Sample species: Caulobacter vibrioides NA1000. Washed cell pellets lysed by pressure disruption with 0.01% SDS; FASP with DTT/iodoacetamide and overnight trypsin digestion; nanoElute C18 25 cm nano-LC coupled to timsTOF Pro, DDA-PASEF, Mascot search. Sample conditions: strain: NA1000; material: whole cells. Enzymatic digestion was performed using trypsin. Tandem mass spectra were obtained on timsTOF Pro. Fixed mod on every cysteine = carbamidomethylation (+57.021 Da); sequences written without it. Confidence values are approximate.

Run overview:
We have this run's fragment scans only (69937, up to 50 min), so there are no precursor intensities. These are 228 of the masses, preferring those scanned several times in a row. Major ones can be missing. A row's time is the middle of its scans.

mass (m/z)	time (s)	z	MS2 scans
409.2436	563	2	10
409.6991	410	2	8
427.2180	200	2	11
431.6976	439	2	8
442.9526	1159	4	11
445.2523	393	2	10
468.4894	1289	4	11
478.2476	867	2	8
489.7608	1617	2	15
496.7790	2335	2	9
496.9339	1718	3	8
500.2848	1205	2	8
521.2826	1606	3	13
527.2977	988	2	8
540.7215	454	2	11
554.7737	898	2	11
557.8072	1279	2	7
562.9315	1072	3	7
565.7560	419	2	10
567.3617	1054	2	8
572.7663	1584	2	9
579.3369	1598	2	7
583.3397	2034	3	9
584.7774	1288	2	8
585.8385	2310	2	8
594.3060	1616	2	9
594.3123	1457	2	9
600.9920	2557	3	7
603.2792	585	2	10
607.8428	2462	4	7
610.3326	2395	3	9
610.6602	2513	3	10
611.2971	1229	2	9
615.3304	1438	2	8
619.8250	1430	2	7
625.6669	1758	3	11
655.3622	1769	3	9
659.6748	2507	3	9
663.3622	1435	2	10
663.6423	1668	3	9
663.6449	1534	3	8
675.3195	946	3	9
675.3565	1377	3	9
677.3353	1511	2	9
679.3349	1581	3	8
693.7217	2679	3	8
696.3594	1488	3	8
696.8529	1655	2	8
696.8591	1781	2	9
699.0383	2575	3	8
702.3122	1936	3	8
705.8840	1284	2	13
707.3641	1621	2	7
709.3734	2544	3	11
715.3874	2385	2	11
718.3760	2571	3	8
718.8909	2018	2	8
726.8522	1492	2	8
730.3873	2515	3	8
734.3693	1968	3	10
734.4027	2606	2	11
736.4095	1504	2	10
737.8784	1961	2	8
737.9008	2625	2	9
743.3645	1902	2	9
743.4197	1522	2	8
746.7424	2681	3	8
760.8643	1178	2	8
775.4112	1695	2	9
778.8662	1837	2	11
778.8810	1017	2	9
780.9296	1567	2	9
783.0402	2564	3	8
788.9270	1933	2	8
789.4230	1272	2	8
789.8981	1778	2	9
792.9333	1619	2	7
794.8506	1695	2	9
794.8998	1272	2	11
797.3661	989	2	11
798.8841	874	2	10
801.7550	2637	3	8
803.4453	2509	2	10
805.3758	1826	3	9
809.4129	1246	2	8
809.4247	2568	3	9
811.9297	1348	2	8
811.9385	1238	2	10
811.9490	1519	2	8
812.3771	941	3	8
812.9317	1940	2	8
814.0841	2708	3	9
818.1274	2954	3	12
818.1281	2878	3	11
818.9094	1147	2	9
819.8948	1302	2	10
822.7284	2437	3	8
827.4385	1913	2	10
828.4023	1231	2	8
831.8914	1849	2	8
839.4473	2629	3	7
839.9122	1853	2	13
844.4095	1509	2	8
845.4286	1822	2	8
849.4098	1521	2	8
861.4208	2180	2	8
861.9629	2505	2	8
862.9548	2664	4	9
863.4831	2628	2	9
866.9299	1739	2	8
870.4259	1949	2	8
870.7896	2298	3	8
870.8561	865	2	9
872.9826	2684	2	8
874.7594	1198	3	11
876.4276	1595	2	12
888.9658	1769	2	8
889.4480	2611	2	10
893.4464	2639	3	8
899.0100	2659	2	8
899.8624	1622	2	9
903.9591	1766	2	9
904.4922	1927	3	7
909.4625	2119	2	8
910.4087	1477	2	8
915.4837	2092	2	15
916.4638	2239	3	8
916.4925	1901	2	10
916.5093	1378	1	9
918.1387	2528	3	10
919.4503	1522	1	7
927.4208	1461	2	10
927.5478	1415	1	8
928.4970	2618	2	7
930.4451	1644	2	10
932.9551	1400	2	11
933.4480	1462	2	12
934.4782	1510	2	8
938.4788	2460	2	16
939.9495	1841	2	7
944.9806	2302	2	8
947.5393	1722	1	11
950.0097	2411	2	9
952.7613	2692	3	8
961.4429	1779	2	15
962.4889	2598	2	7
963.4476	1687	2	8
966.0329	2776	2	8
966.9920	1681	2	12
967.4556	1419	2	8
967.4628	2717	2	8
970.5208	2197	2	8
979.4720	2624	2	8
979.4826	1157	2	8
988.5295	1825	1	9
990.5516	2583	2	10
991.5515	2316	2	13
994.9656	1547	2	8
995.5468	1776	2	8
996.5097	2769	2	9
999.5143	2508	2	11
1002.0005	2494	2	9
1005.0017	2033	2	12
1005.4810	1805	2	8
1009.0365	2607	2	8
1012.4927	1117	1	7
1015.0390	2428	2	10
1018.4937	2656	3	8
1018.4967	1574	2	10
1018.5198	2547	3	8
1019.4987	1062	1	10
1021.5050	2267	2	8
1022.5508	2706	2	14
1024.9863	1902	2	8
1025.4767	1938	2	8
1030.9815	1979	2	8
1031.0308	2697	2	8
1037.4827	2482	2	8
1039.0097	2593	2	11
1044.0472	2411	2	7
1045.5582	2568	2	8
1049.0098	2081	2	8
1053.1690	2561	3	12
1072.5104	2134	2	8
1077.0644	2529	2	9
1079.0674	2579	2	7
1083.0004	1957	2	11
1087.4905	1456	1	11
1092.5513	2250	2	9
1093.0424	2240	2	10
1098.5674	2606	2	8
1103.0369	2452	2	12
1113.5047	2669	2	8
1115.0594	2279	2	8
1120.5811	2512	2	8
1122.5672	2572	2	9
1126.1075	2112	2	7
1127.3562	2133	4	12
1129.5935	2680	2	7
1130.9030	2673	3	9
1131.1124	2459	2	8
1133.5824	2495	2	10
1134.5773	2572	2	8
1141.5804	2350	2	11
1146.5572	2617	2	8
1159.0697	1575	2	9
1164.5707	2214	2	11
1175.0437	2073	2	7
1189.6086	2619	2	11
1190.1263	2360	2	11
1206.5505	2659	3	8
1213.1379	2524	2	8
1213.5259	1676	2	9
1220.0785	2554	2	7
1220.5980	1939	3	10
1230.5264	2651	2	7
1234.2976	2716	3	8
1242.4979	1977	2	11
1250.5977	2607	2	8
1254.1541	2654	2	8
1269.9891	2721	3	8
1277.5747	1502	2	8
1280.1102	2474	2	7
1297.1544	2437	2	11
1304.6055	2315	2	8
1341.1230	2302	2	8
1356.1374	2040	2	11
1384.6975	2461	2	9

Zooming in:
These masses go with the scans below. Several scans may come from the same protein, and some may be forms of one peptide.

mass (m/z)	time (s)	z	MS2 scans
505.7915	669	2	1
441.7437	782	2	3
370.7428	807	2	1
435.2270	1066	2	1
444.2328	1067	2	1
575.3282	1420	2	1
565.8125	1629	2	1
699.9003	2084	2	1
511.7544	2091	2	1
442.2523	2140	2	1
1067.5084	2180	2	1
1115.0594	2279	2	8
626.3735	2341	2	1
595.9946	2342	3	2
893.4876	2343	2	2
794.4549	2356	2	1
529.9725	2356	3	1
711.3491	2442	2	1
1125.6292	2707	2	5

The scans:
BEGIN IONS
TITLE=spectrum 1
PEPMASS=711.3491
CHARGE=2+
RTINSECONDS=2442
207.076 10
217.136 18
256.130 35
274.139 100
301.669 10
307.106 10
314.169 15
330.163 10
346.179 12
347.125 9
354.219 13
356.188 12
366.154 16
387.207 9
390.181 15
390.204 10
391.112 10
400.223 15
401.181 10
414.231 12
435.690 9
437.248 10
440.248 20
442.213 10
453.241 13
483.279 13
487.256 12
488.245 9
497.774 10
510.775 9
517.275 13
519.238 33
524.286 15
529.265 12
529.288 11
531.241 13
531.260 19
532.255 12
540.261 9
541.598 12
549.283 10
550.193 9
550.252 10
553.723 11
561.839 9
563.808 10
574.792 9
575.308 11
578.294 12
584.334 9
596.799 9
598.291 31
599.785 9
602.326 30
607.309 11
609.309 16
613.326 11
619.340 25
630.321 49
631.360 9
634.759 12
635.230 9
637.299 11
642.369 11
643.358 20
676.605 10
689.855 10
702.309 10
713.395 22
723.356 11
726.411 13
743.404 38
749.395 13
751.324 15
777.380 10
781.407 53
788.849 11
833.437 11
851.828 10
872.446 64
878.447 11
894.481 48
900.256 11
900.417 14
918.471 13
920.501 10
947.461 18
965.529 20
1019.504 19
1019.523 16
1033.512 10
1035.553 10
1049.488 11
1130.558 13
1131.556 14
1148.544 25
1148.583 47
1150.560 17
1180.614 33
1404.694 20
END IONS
Interpreted peaks: y3 +PAS 274.139 | y5 +FE 550.252 | b4 531.260 | b5 +V 630.321 | b6 +L 743.404 | b7 +E 872.446 | b8 +F 1019.523 | b9 +E 1148.544 | b9++ 574.792 | y3-H2O 256.130 | b9-H2O 1130.558 | b9-NH3 1131.556 | a5 602.326 | internal-LEF 390.204 | internal-DWV 401.181
Peptide candidates:
1) TKDWVLEFEPAS | confident, 99%
From: Electron transport complex I subunit, NADH-ubiquinone oxidoreductase (CCNA_01453, A0A0H3C847)

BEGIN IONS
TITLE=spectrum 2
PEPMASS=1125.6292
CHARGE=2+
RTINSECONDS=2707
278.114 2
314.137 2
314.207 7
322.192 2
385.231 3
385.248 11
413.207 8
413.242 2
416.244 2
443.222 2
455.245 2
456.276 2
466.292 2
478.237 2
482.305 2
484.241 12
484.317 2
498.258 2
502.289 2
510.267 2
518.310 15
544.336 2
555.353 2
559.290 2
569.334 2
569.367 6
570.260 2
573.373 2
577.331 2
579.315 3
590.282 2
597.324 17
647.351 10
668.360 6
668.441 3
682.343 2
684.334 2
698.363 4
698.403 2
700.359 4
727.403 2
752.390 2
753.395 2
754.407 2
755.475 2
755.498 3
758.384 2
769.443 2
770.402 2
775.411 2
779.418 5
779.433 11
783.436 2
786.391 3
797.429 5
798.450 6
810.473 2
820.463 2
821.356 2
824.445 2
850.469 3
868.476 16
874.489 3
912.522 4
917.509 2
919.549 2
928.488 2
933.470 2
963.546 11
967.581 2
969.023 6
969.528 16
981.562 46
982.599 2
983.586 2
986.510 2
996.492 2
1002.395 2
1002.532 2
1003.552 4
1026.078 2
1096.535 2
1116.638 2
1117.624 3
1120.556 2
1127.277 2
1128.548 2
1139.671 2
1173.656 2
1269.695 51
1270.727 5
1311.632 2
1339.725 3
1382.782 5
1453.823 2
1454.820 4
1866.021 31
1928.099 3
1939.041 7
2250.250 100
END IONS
Interpreted peaks: y2 +FR 322.192 | y4 +PV 518.310 | y5 +E 647.351 | y6 +Q 775.411 | y7 +V 874.489 | y8 +Q 1002.532 | y11 +PGL 1269.695 | y12 +I 1382.782 | y13 +A 1453.823 | y13++ 727.403 | y17 1866.021 | y18++ +A 969.023 | b3 +TVL 314.207 | b4 +A 385.248 | b5 +P 482.305 | b6 +S 569.334 | b7 +E 698.363 | b8 +V 797.429 | b9 +A 868.476 | b10 +I 981.562 | y6-NH3 758.384 | b8-H2O 779.433 | b9-H2O 850.469 | b10-H2O 963.546 | b12-H2O 1117.624 | a8 769.443 | precursor-H2O++ 1116.638 | precursor 2250.250 | internal-PSE 314.137 | internal-PSEV 413.207 | internal-EVAI 413.242 | internal-PSEVA 484.241 | internal-PSEVAI 597.324
Peptide candidates:
1) TVLAPSEVAIPGLQVQEPVFR | confident, 99%
From: Type I secretion protein CdzB, adaptor (cdzB, A0A0H3C5E3)

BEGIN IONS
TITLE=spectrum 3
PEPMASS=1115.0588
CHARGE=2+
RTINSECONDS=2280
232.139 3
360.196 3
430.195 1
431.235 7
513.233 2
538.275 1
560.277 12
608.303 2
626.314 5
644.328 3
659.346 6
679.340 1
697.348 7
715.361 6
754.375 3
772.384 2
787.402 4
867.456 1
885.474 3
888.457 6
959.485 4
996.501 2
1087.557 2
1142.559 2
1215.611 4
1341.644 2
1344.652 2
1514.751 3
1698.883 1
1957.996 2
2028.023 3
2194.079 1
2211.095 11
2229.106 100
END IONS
Interpreted peaks: y2 +GR 232.139 | y3 +Q 360.196 | y4 +A 431.235 | y5 +E 560.277 | y6 +V 659.346 | y7 +Q 787.402 | y8 +T 888.457 | y9 +A 959.485 | y10 +Q 1087.557 | y11 +Q 1215.611 | y11++ 608.303 | y12 +E 1344.652 | y14 +GL 1514.751 | y16 +LA 1698.883 | y19 +AST 1957.996 | b5 430.195 | b7 +TL 644.328 | b8 +A 715.361 | b9 +G 772.384 | b10 +L 885.474 | b12 +EQ 1142.559 | b14 +QA 1341.644 | b6-H2O 513.233 | b7-H2O 626.314 | b8-H2O 697.348 | b9-H2O 754.375 | b10-H2O 867.456 | b11-H2O 996.501 | precursor 2229.106
Peptide candidates:
1) AEAASTLAGLEQQATQVEAQGR | confident, 99%
From: Type I secretion protein CdzB, adaptor (cdzB, A0A0H3C5E3)

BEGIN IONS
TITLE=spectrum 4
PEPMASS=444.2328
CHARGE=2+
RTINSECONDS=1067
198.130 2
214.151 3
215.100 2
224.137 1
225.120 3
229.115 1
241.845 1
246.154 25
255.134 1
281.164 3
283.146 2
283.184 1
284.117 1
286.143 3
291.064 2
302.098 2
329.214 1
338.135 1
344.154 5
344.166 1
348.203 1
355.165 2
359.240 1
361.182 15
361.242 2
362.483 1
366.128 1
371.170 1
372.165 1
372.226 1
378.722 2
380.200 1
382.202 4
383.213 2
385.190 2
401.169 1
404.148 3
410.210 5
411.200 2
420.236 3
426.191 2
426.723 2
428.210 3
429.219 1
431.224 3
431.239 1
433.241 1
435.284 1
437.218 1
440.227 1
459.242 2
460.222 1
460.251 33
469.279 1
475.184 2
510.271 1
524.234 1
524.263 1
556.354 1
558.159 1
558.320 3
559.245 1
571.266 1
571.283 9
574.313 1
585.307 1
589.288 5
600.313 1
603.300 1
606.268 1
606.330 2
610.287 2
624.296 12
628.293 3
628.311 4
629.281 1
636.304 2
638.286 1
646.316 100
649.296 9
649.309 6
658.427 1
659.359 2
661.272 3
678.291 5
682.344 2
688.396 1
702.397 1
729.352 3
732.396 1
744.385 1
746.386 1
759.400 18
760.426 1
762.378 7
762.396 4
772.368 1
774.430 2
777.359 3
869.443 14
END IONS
Interpreted peaks: y2 +AR 246.154 | y3 +D 361.182 | y4 +V 460.251 | y5 +E 589.288 | y6 +G 646.316 | y7 +I 759.400 | y7++ 380.200 | b4 428.210 | y3-NH3 344.154 | y5-H2O 571.283 | y5-H2O++ 286.143 | y6-H2O 628.311 | y6-NH3 629.281 | b2-H2O 224.137 | b2-NH3 225.120 | b3-H2O 281.164 | b4-H2O 410.210 | b6-H2O 624.296 | a2 214.151 | internal-VD 215.100 | internal-EV 229.115
Peptide candidates:
1) QIGEVDAR | confident, 99%
From: Type I secretion protein CdzB, adaptor (cdzB, A0A0H3C5E3)

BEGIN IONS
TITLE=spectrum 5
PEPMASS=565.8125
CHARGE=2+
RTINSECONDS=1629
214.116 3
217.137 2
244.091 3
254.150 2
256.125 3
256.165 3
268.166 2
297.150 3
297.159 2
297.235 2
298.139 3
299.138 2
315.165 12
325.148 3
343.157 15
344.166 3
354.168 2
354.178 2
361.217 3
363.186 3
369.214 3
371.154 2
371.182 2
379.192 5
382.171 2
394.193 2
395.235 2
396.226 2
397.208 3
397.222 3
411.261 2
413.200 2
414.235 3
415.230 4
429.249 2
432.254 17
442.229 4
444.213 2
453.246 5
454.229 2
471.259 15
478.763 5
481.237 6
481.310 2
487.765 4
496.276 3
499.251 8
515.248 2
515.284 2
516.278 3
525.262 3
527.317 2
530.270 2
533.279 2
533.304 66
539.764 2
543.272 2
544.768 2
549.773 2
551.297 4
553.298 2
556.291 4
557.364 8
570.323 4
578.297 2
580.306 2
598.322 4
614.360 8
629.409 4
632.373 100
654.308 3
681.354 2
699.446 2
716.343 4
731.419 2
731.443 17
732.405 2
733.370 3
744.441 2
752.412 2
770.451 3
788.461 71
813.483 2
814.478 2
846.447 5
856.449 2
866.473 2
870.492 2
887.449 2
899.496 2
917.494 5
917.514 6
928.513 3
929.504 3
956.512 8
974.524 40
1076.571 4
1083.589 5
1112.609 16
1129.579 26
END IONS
Interpreted peaks: y3 +VSR 361.217 | y4 +A 432.254 | y5 +T 533.304 | y6 +V 632.373 | y7 +V 731.443 | y8 +G 788.461 | y9 +E 917.514 | y10 +G 974.524 | y10++ 487.765 | b3 +GVG 214.116 | b4 +E 343.157 | b6 +GV 499.251 | b7 +V 598.322 | b11 956.512 | y4-NH3 415.230 | y5-H2O 515.284 | y5-NH3 516.278 | y6-H2O 614.360 | y8-H2O 770.451 | y9-H2O 899.496 | y10-H2O++ 478.763 | b4-H2O 325.148 | b5-H2O 382.171 | b6-H2O 481.237 | b7-H2O 580.306 | b8-H2O 681.354 | a4 315.165 | a6 471.259 | a7 570.323 | a11 928.513 | internal-GEG 244.091 | internal-GVV 256.165
Peptide candidates:
1) GVGEGVVTAVSR | confident, 99%
From: Type I secretion protein CdzB, adaptor (cdzB, A0A0H3C5E3)

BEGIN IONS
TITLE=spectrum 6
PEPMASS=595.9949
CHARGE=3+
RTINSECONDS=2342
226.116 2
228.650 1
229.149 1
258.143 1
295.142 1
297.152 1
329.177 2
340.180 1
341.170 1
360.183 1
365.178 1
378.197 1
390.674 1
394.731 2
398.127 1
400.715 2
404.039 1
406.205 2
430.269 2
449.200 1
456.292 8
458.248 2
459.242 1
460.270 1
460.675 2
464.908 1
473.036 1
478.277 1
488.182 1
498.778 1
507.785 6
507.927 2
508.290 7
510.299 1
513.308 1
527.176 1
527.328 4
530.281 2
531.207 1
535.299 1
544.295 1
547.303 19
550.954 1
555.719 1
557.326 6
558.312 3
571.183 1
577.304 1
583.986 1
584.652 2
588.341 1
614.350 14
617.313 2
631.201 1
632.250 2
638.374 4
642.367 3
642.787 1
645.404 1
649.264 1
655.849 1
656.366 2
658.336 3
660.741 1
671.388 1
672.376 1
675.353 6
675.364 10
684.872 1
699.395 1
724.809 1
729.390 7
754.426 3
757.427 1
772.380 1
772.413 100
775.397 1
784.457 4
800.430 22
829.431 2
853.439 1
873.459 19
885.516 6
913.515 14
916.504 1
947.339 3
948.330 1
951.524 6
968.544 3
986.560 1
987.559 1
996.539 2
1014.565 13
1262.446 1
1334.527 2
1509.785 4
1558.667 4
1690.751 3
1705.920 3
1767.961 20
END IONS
Interpreted peaks: y5 547.303 | y6 +Q 675.364 | y7 +P 772.413 | y8 +T 873.459 | y9 +L 986.560 | y15++ 829.431 | b2 +KE 258.143 | b5 +TVV 557.326 | b6 +G 614.350 | b7 +W 800.430 | b7++ 400.715 | b8 +L 913.515 | b9 +T 1014.565 | b9++ 507.785 | b12++ +PQA 655.849 | y4-NH3 459.242 | y5-NH3 530.281 | y6-NH3 658.336 | y7-NH3++ 378.197 | y9-H2O 968.544 | b9-H2O 996.539 | b9-H2O++ 498.778 | a8 885.516 | b9++ M+1 508.290 | y9 M+1 987.559
Peptide candidates:
1) KETVVGWLTPQAGMIR | confident, 99%
From: Type I secretion protein CdzB, adaptor (cdzB, A0A0H3C5E3)

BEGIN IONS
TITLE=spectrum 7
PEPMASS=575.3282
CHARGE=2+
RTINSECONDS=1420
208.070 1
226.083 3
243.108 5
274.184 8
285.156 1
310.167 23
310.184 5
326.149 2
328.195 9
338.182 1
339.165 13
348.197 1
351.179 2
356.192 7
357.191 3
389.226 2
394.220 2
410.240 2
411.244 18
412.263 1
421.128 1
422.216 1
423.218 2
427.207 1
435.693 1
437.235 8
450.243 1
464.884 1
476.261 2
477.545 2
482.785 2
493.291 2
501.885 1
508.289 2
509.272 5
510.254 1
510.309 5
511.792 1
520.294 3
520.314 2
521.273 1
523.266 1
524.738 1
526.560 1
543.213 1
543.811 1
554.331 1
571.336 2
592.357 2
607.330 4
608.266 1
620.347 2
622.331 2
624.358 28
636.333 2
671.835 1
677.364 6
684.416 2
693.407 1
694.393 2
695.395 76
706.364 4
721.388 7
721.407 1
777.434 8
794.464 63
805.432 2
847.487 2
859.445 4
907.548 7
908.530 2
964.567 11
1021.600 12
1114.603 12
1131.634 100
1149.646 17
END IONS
Interpreted peaks: y2 +VR 274.184 | y3 +H 411.244 | y4 +V 510.309 | y5 +N 624.358 | y6 +A 695.395 | y6++ 348.197 | y7 +V 794.464 | y8 +I 907.548 | y9 +G 964.567 | y9++ 482.785 | y10 +G 1021.600 | b3 +QGG 243.108 | b4 +I 356.192 | y3-NH3 394.220 | y4-NH3 493.291 | y5-NH3 607.330 | y7-NH3 777.434 | y7-NH3++ 389.226 | b3-NH3 226.083 | b4-H2O 338.182 | b4-NH3 339.165 | b6-H2O 508.289 | b6-NH3 509.272 | b7-H2O 622.331 | b8-H2O 721.407 | b9-NH3 859.445 | a4 328.195 | precursor 1149.646 | internal-VAN 285.156 | internal-NVH 351.179 | internal-ANVH 422.216 | internal-NVHV 450.243
Peptide candidates:
1) QGGIVANVHVR | confident, 99%
From: Type I secretion protein CdzB, adaptor (cdzB, A0A0H3C5E3)

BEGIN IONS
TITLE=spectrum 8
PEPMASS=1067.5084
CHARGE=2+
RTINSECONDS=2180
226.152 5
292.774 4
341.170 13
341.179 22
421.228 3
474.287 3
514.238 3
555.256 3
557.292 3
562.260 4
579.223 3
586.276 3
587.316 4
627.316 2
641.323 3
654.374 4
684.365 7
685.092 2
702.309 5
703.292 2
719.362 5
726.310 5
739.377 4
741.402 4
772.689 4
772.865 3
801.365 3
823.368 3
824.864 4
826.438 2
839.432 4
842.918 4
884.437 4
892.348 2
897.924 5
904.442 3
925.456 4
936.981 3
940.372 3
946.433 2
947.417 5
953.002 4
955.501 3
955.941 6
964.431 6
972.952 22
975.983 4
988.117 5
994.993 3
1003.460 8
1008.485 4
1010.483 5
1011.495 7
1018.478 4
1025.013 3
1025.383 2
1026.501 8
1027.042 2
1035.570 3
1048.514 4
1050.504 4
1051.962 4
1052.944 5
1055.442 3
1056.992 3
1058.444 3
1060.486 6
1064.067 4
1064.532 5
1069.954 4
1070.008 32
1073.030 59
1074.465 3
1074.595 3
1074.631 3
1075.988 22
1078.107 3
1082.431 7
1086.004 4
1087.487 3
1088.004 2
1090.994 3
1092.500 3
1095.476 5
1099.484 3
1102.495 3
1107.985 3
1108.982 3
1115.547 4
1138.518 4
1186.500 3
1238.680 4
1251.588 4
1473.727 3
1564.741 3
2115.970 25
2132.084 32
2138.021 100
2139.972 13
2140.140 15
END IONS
Interpreted peaks: y5 587.316 | y18++ 1003.460 | b2 +KP 226.152 | b3 +D 341.179 | b7 739.377 | b8 +W 925.456 | b9 +T 1026.501 | b9-H2O 1008.485
Peptide candidates:
1) KPDPLMGWTTSSDMNGQIR | fairly confident, 90%
From: Electron transport complex I subunit, NADH-ubiquinone oxidoreductase (CCNA_01453, A0A0H3C847)

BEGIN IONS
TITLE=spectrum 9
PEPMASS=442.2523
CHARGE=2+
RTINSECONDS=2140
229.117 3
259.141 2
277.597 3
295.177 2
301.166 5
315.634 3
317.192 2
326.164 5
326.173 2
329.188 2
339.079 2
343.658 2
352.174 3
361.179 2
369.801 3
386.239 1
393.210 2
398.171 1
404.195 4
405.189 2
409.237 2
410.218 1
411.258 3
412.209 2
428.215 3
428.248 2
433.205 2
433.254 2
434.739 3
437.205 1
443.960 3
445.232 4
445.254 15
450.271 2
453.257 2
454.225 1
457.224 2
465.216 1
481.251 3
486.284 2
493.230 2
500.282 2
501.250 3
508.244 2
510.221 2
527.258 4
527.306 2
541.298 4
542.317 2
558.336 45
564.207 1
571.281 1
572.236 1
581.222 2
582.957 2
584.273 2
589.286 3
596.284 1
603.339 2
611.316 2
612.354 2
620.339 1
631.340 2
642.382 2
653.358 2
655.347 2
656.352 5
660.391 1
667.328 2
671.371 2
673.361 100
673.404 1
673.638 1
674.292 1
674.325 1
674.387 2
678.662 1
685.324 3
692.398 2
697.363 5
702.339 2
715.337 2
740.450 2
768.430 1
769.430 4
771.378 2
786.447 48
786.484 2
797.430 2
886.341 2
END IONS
Interpreted peaks: y3 +AAR 317.192 | y4 +Q 445.254 | y5 +L 558.336 | y6 +D 673.361 | y7 +I 786.447 | b3 +PID 326.173 | y6-H2O 655.347 | y7-H2O 768.430 | y7-NH3 769.430 | b6-H2O 620.339 | precursor-H2O++ 433.254 | internal-ID 229.117 | internal-DLQA 428.215
Peptide candidates:
1) PIDLQAAR | confident, 98%
From: Type I secretion protein CdzB, adaptor (cdzB, A0A0H3C5E3)

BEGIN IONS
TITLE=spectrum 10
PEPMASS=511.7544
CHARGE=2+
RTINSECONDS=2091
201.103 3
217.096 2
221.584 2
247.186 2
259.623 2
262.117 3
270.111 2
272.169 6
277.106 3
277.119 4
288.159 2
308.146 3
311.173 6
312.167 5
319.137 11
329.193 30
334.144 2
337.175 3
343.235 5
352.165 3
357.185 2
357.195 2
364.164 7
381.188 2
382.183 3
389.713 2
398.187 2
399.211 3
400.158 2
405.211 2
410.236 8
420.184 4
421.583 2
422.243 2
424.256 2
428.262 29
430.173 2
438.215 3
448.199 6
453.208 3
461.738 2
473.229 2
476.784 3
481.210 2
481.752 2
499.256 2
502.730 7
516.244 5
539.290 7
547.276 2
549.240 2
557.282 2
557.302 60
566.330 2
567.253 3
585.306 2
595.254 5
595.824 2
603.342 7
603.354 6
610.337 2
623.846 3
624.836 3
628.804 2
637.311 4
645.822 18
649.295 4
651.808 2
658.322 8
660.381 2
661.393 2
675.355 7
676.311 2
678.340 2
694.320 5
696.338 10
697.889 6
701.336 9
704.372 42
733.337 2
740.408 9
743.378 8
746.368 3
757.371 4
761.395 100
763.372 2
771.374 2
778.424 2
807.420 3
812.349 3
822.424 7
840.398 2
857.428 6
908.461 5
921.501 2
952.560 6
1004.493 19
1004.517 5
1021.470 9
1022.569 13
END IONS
Interpreted peaks: y2 +PR 272.169 | y3 +G 329.193 | y4 +V 428.262 | y5 +E 557.302 | y6 +F 704.372 | y7 +G 761.395 | y8 +F 908.461 | b3 +GGF 262.117 | b4 +G 319.137 | b6 +FE 595.254 | b7 +V 694.320 | y3-NH3 312.167 | y5-H2O 539.290 | y7-H2O 743.378 | b5-H2O 448.199 | b7-H2O 676.311 | b8-H2O 733.337 | a6 567.253 | internal-FE 277.119 | internal-FGF 352.165 | internal-FGFE 481.210
Peptide candidates:
1) GGFGFEVGPR | confident, 99%
From: NAD(P)H-quinone reductase (CCNA_00279, A0A0H3C375)
Another precursor seems to contribute: AAMPNVVLHPYPVK, charge 3, m/z 512.62; its peaks: y3 343.235 | y5 603.354 | y6 740.408 | y8 952.560

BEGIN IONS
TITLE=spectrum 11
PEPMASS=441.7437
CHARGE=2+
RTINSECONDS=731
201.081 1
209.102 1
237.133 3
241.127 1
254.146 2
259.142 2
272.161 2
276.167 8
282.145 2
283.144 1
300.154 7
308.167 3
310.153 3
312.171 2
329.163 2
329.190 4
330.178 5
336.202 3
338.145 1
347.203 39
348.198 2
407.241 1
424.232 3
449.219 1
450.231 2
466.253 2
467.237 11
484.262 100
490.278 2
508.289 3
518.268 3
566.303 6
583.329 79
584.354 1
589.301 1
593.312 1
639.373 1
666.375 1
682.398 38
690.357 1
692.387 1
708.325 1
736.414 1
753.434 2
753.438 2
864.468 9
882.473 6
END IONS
Interpreted peaks: y2 +TR 276.167 | y3 +A 347.203 | y4 +H 484.262 | y5 +V 583.329 | y6 +V 682.398 | y7 +A 753.438 | b3 +EAV 300.154 | y2-NH3 259.142 | y3-H2O 329.190 | y3-NH3 330.178 | y4-H2O 466.253 | y4-NH3 467.237 | y5-NH3 566.303 | y7-NH3 736.414 | b3-H2O 282.145 | b5-H2O 518.268 | b7-H2O 690.357 | a3 272.161 | precursor 882.473 | internal-HA 209.102 | internal-VH 237.133 | internal-HAT 310.153 | internal-VVH 336.202 | internal-AVVH 407.241
Peptide candidates:
1) EAVVHATR | confident, 99%
From: Type I secretion protein CdzB, adaptor (cdzB, A0A0H3C5E3)

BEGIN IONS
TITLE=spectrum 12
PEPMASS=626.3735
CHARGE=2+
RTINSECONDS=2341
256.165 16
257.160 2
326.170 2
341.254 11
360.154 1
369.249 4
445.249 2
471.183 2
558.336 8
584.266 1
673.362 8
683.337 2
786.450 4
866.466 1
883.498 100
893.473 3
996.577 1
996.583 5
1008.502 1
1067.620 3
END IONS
Against scan 9, the neutral mass is about 368.24 Da heavier. The peaks in common include that scan's y4, y5, y6 and y7.
Interpreted peaks: y4 445.249 | y5 +L 558.336 | y6 +D 673.362 | y7 +I 786.450 | y8 +P 883.498 | y9 +I 996.583 | y10 +A 1067.620 | b3 +LAA 256.165 | b4 +I 369.249 | y8-NH3 866.466 | a4 341.254 | internal-PID 326.170
Peptide candidates:
1) LAAIPIDLQAAR | confident, 99%
From: Type I secretion protein CdzB, adaptor (cdzB, A0A0H3C5E3)

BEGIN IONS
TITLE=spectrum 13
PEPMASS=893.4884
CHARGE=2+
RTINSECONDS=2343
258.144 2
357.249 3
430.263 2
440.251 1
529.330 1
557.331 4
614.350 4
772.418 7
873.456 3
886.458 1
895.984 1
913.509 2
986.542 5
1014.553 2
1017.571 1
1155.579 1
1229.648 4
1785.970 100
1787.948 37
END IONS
The same neutral mass as scan 6, at another charge and at about the same time. Shared peaks include scan 6's b2, b5, b6, b8, b9, y7, y8 and y9.
Interpreted peaks: y7 772.418 | y8 +T 873.456 | y9 +L 986.542 | y11 +GW 1229.648 | b2 +KE 258.144 | b5 +TVV 557.331 | b6 +G 614.350 | b8 +WL 913.509 | b9 +T 1014.553 | y10-NH3 1155.579 | b4-H2O 440.251 | a5 529.330 | precursor 1785.970
Peptide candidates:
1) KETVVGWLTPQAGMIR | fairly confident, 90%
From: Type I secretion protein CdzB, adaptor (cdzB, A0A0H3C5E3)

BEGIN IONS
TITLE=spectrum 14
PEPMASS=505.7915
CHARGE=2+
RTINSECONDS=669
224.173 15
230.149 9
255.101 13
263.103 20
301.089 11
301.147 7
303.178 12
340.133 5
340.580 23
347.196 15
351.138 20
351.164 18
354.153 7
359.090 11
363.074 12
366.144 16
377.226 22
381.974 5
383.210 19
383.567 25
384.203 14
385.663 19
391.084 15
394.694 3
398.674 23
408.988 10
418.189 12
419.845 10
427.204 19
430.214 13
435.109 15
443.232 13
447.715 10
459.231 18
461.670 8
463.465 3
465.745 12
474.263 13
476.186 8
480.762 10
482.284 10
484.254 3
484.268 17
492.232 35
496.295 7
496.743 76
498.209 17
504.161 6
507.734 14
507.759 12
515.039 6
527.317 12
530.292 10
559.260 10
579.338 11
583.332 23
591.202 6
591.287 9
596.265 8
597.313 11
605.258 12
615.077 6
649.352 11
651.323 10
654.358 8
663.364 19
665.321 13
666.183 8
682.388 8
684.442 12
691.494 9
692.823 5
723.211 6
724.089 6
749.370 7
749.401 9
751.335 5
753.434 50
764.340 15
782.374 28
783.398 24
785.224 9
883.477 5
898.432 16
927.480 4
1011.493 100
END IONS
Against scan 11, the neutral mass is about 128.10 Da heavier. The peaks in common include that scan's y4, y5, y6 and y7.
Interpreted peaks: y4 484.268 | y5 +V 583.332 | y6 +V 682.388 | y7 +A 753.434 | y7++ 377.226 | b5 527.317 | a2 230.149
Peptide candidates:
1) KEAVVHATR | fairly confident, 90%
From: Type I secretion protein CdzB, adaptor (cdzB, A0A0H3C5E3)

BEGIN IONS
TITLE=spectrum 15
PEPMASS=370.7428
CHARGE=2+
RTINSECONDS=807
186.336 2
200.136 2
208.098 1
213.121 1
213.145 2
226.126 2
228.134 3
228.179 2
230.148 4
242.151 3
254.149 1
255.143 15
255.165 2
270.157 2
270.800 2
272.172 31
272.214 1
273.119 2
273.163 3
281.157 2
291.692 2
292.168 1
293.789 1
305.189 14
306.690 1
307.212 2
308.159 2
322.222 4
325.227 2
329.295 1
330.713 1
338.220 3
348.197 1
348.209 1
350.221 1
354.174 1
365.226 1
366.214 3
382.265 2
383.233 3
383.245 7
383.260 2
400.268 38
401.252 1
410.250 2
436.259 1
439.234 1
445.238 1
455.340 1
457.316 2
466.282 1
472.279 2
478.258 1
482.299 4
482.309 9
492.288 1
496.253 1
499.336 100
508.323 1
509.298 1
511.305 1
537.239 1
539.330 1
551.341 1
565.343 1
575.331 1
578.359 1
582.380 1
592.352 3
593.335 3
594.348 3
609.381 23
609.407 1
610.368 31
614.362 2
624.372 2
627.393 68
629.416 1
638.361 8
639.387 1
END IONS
Interpreted peaks: y2 +PR 272.172 | y3 +K 400.268 | y4 +V 499.336 | y6 +AG 627.393 | b3 +LAG 242.151 | y2-NH3 255.143 | y3-NH3 383.245 | y4-NH3 482.309 | y5-NH3 539.330 | y6-NH3 610.368 | internal-AGV 228.134
Peptide candidates:
1) LAGVKPR | fairly confident, 90%
From: NAD(P)H-quinone reductase (CCNA_00279, A0A0H3C375)

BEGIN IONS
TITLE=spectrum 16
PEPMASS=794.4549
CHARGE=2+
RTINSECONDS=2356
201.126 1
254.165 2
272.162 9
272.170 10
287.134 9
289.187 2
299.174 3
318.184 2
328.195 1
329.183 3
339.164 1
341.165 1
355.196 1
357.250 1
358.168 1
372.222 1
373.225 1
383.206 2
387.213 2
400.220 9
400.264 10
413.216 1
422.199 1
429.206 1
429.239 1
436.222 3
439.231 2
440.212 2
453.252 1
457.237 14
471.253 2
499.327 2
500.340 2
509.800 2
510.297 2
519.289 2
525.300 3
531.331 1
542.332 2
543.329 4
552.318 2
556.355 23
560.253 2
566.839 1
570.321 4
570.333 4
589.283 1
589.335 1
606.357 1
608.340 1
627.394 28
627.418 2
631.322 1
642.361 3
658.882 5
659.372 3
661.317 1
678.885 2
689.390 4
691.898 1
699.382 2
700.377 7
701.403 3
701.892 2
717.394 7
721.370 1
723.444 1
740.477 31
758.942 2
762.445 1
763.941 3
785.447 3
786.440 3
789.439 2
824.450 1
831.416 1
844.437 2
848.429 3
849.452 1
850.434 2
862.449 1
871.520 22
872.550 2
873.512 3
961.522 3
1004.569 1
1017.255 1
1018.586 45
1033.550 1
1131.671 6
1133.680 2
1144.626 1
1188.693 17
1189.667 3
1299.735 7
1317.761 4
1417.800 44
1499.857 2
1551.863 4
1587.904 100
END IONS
Compared with scan 15, the neutral mass is about 847.42 Da heavier. Recurring here: scan 15's y2, y3, y4 and y6.
Interpreted peaks: y2 +PR 272.170 | y3 +K 400.264 | y4 +V 499.327 | y5 +G 556.355 | y6 +A 627.394 | y7 +L 740.477 | y8 +M 871.520 | y9 +F 1018.586 | y9++ 509.800 | y10 +I 1131.671 | y11 +G 1188.693 | y13 +TQ 1417.800 | y14++ +V 758.942 | b3 +AVT 272.162 | b4 +Q 400.220 | b5 +G 457.237 | b6 +I 570.321 | b7 +F 717.394 | b8 +M 848.429 | b9 +L 961.522 | b13++ 658.882 | y7-NH3 723.444 | y14-NH3 1499.857 | b5-H2O 439.231 | b5-NH3 440.212 | b6-H2O 552.318 | b7-H2O 699.382 | b7-NH3 700.377 | b8-NH3 831.416 | b13-NH3 1299.735 | a4 372.222 | a6 542.332 | precursor-H2O++ 785.447 | precursor 1587.904 | internal-TQG 287.134 | internal-QGI 299.174 | internal-GIF 318.184 | internal-VTQ 329.183 | y9++ M+1 510.297
Peptide candidates:
1) AVTQGIFMLAGVKPR | confident, 99%
From: NAD(P)H-quinone reductase (CCNA_00279, A0A0H3C375)

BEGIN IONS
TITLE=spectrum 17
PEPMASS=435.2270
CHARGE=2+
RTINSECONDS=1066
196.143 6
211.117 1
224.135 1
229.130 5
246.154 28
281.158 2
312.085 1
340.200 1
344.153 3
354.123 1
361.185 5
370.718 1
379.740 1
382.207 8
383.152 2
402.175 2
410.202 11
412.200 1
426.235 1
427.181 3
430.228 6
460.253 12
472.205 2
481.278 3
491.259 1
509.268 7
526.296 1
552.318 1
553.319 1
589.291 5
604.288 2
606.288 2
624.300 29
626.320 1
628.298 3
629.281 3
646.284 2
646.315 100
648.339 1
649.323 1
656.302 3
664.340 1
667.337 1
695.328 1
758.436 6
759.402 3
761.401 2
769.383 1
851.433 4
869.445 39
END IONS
Interpreted peaks: no assignments
Peptide candidates: no reliable match

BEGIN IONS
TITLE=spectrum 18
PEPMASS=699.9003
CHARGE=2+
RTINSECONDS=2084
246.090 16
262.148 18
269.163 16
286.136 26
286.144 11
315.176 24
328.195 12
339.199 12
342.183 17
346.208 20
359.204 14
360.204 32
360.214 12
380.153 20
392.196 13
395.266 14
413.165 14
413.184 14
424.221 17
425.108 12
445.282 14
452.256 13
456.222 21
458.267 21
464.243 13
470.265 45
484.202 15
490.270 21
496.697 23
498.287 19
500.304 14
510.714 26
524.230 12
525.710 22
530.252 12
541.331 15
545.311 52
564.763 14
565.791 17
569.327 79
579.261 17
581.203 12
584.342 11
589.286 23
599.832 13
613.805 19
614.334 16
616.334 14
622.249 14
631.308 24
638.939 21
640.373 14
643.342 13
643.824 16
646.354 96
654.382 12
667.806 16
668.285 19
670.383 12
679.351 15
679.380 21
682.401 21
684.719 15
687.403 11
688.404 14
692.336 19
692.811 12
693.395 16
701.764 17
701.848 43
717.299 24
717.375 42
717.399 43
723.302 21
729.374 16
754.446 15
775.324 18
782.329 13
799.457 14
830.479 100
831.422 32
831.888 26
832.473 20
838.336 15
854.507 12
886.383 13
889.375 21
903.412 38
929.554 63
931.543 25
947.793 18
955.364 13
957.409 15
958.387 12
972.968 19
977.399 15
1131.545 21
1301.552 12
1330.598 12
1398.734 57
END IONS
Interpreted peaks: y2 +SR 262.148 | y3 +P 359.204 | y4 +V 458.267 | y5 +S 545.311 | y6 +T 646.354 | y7 +A 717.399 | y8 +L 830.479 | y9 +V 929.554 | b5 470.265 | b6 +V 569.327 | b7 +L 682.401 | b9 +AT 854.507 | y3-NH3 342.183 | b5-H2O 452.256
Peptide candidates:
1) LAGEVVLATSVPSR | confident, 99%
From: Type I secretion protein CdzB, adaptor (cdzB, A0A0H3C5E3)

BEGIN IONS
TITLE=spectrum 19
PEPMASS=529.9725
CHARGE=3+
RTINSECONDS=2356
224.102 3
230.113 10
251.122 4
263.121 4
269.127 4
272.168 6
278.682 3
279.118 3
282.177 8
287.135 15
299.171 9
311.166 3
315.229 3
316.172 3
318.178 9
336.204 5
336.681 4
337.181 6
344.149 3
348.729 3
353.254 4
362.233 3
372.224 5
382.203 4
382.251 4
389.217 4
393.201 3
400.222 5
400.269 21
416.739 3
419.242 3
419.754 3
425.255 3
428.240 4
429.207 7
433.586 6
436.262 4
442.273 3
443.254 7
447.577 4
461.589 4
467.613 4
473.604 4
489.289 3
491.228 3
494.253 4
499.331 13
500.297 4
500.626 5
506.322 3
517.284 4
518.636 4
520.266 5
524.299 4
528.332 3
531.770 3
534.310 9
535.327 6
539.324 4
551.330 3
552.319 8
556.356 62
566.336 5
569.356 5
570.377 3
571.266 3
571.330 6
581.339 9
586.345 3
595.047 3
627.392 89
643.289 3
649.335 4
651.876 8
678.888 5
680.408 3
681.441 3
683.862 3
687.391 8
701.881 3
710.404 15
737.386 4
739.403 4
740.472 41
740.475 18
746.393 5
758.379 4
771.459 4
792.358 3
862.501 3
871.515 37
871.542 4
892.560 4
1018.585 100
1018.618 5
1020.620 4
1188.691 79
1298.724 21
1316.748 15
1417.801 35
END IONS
Same neutral mass as scan 16, at another charge and at about the same time. Recurring here: that scan's y4, y5, y6, y7, y8, y9, y11 and y13.
Interpreted peaks: y2 +PR 272.168 | y3 +K 400.269 | y4 +V 499.331 | y5 +G 556.356 | y5++ 278.682 | y6 +A 627.392 | y7 +L 740.475 | y8 +M 871.515 | y8++ 436.262 | y9 +F 1018.585 | y10++ +I 566.336 | y11 +G 1188.691 | y13 +TQ 1417.801 | b4 400.222 | b13 1316.748 | y5-NH3 539.324 | y7-NH3++ 362.233 | b4-H2O 382.203 | b6-H2O 552.319 | b13-H2O 1298.724 | a4 372.224 | precursor-NH3+++ 524.299 | internal-TQ 230.113 | internal-TQG 287.135 | internal-QGI 299.171 | internal-GIF 318.178
Peptide candidates:
1) AVTQGIFMLAGVKPR | confident, 99%
From: NAD(P)H-quinone reductase (CCNA_00279, A0A0H3C375)

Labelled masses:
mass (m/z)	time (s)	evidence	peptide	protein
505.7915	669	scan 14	KEAVVHATR	cdzB
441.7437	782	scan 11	EAVVHATR	cdzB
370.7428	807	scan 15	LAGVKPR	NAD(P)H-quinone reductase (A0A0H3C375)
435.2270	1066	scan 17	unknown	-
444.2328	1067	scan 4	QIGEVDAR	cdzB
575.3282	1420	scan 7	QGGIVANVHVR	cdzB
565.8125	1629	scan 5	GVGEGVVTAVSR	cdzB
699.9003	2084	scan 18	LAGEVVLATSVPSR	cdzB
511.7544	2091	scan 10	GGFGFEVGPR	NAD(P)H-quinone reductase (A0A0H3C375)
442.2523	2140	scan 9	PIDLQAAR	cdzB
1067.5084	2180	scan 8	KPDPLMGWTTSSDMNGQIR	Electron transport complex I subunit, NADH-ubiquinone oxidoreductase (A0A0H3C847)
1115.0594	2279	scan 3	AEAASTLAGLEQQATQVEAQGR	cdzB
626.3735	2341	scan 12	LAAIPIDLQAAR	cdzB
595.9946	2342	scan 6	KETVVGWLTPQAGMIR	cdzB
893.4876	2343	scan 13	KETVVGWLTPQAGMIR	cdzB
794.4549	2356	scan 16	AVTQGIFMLAGVKPR	NAD(P)H-quinone reductase (A0A0H3C375)
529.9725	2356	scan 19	AVTQGIFMLAGVKPR	NAD(P)H-quinone reductase (A0A0H3C375)
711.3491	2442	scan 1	TKDWVLEFEPAS	Electron transport complex I subunit, NADH-ubiquinone oxidoreductase (A0A0H3C847)
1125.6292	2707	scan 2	TVLAPSEVAIPGLQVQEPVFR	cdzB

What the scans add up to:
- Scans 1 and 8: 2 peptides of Electron transport complex I subunit, NADH-ubiquinone oxidoreductase (CCNA_01453, A0A0H3C847). These scans cover residues 20-31 and 34-52 of its 101 residues.
- Scans 2, 3, 4, 5, 6, 7, 9, 11, 12, 13, 14 and 18: 11 peptides of Type I secretion protein CdzB, adaptor (cdzB, A0A0H3C5E3). These scans cover residues 7-15, 17-30, 55-70, 75-85, 219-260 and 331-363 of its 413 residues.
- Scans 10, 15, 16 and 19: 3 peptides of NAD(P)H-quinone reductase (CCNA_00279, A0A0H3C375). These scans cover residues 107-116 and 151-165 of its 196 residues.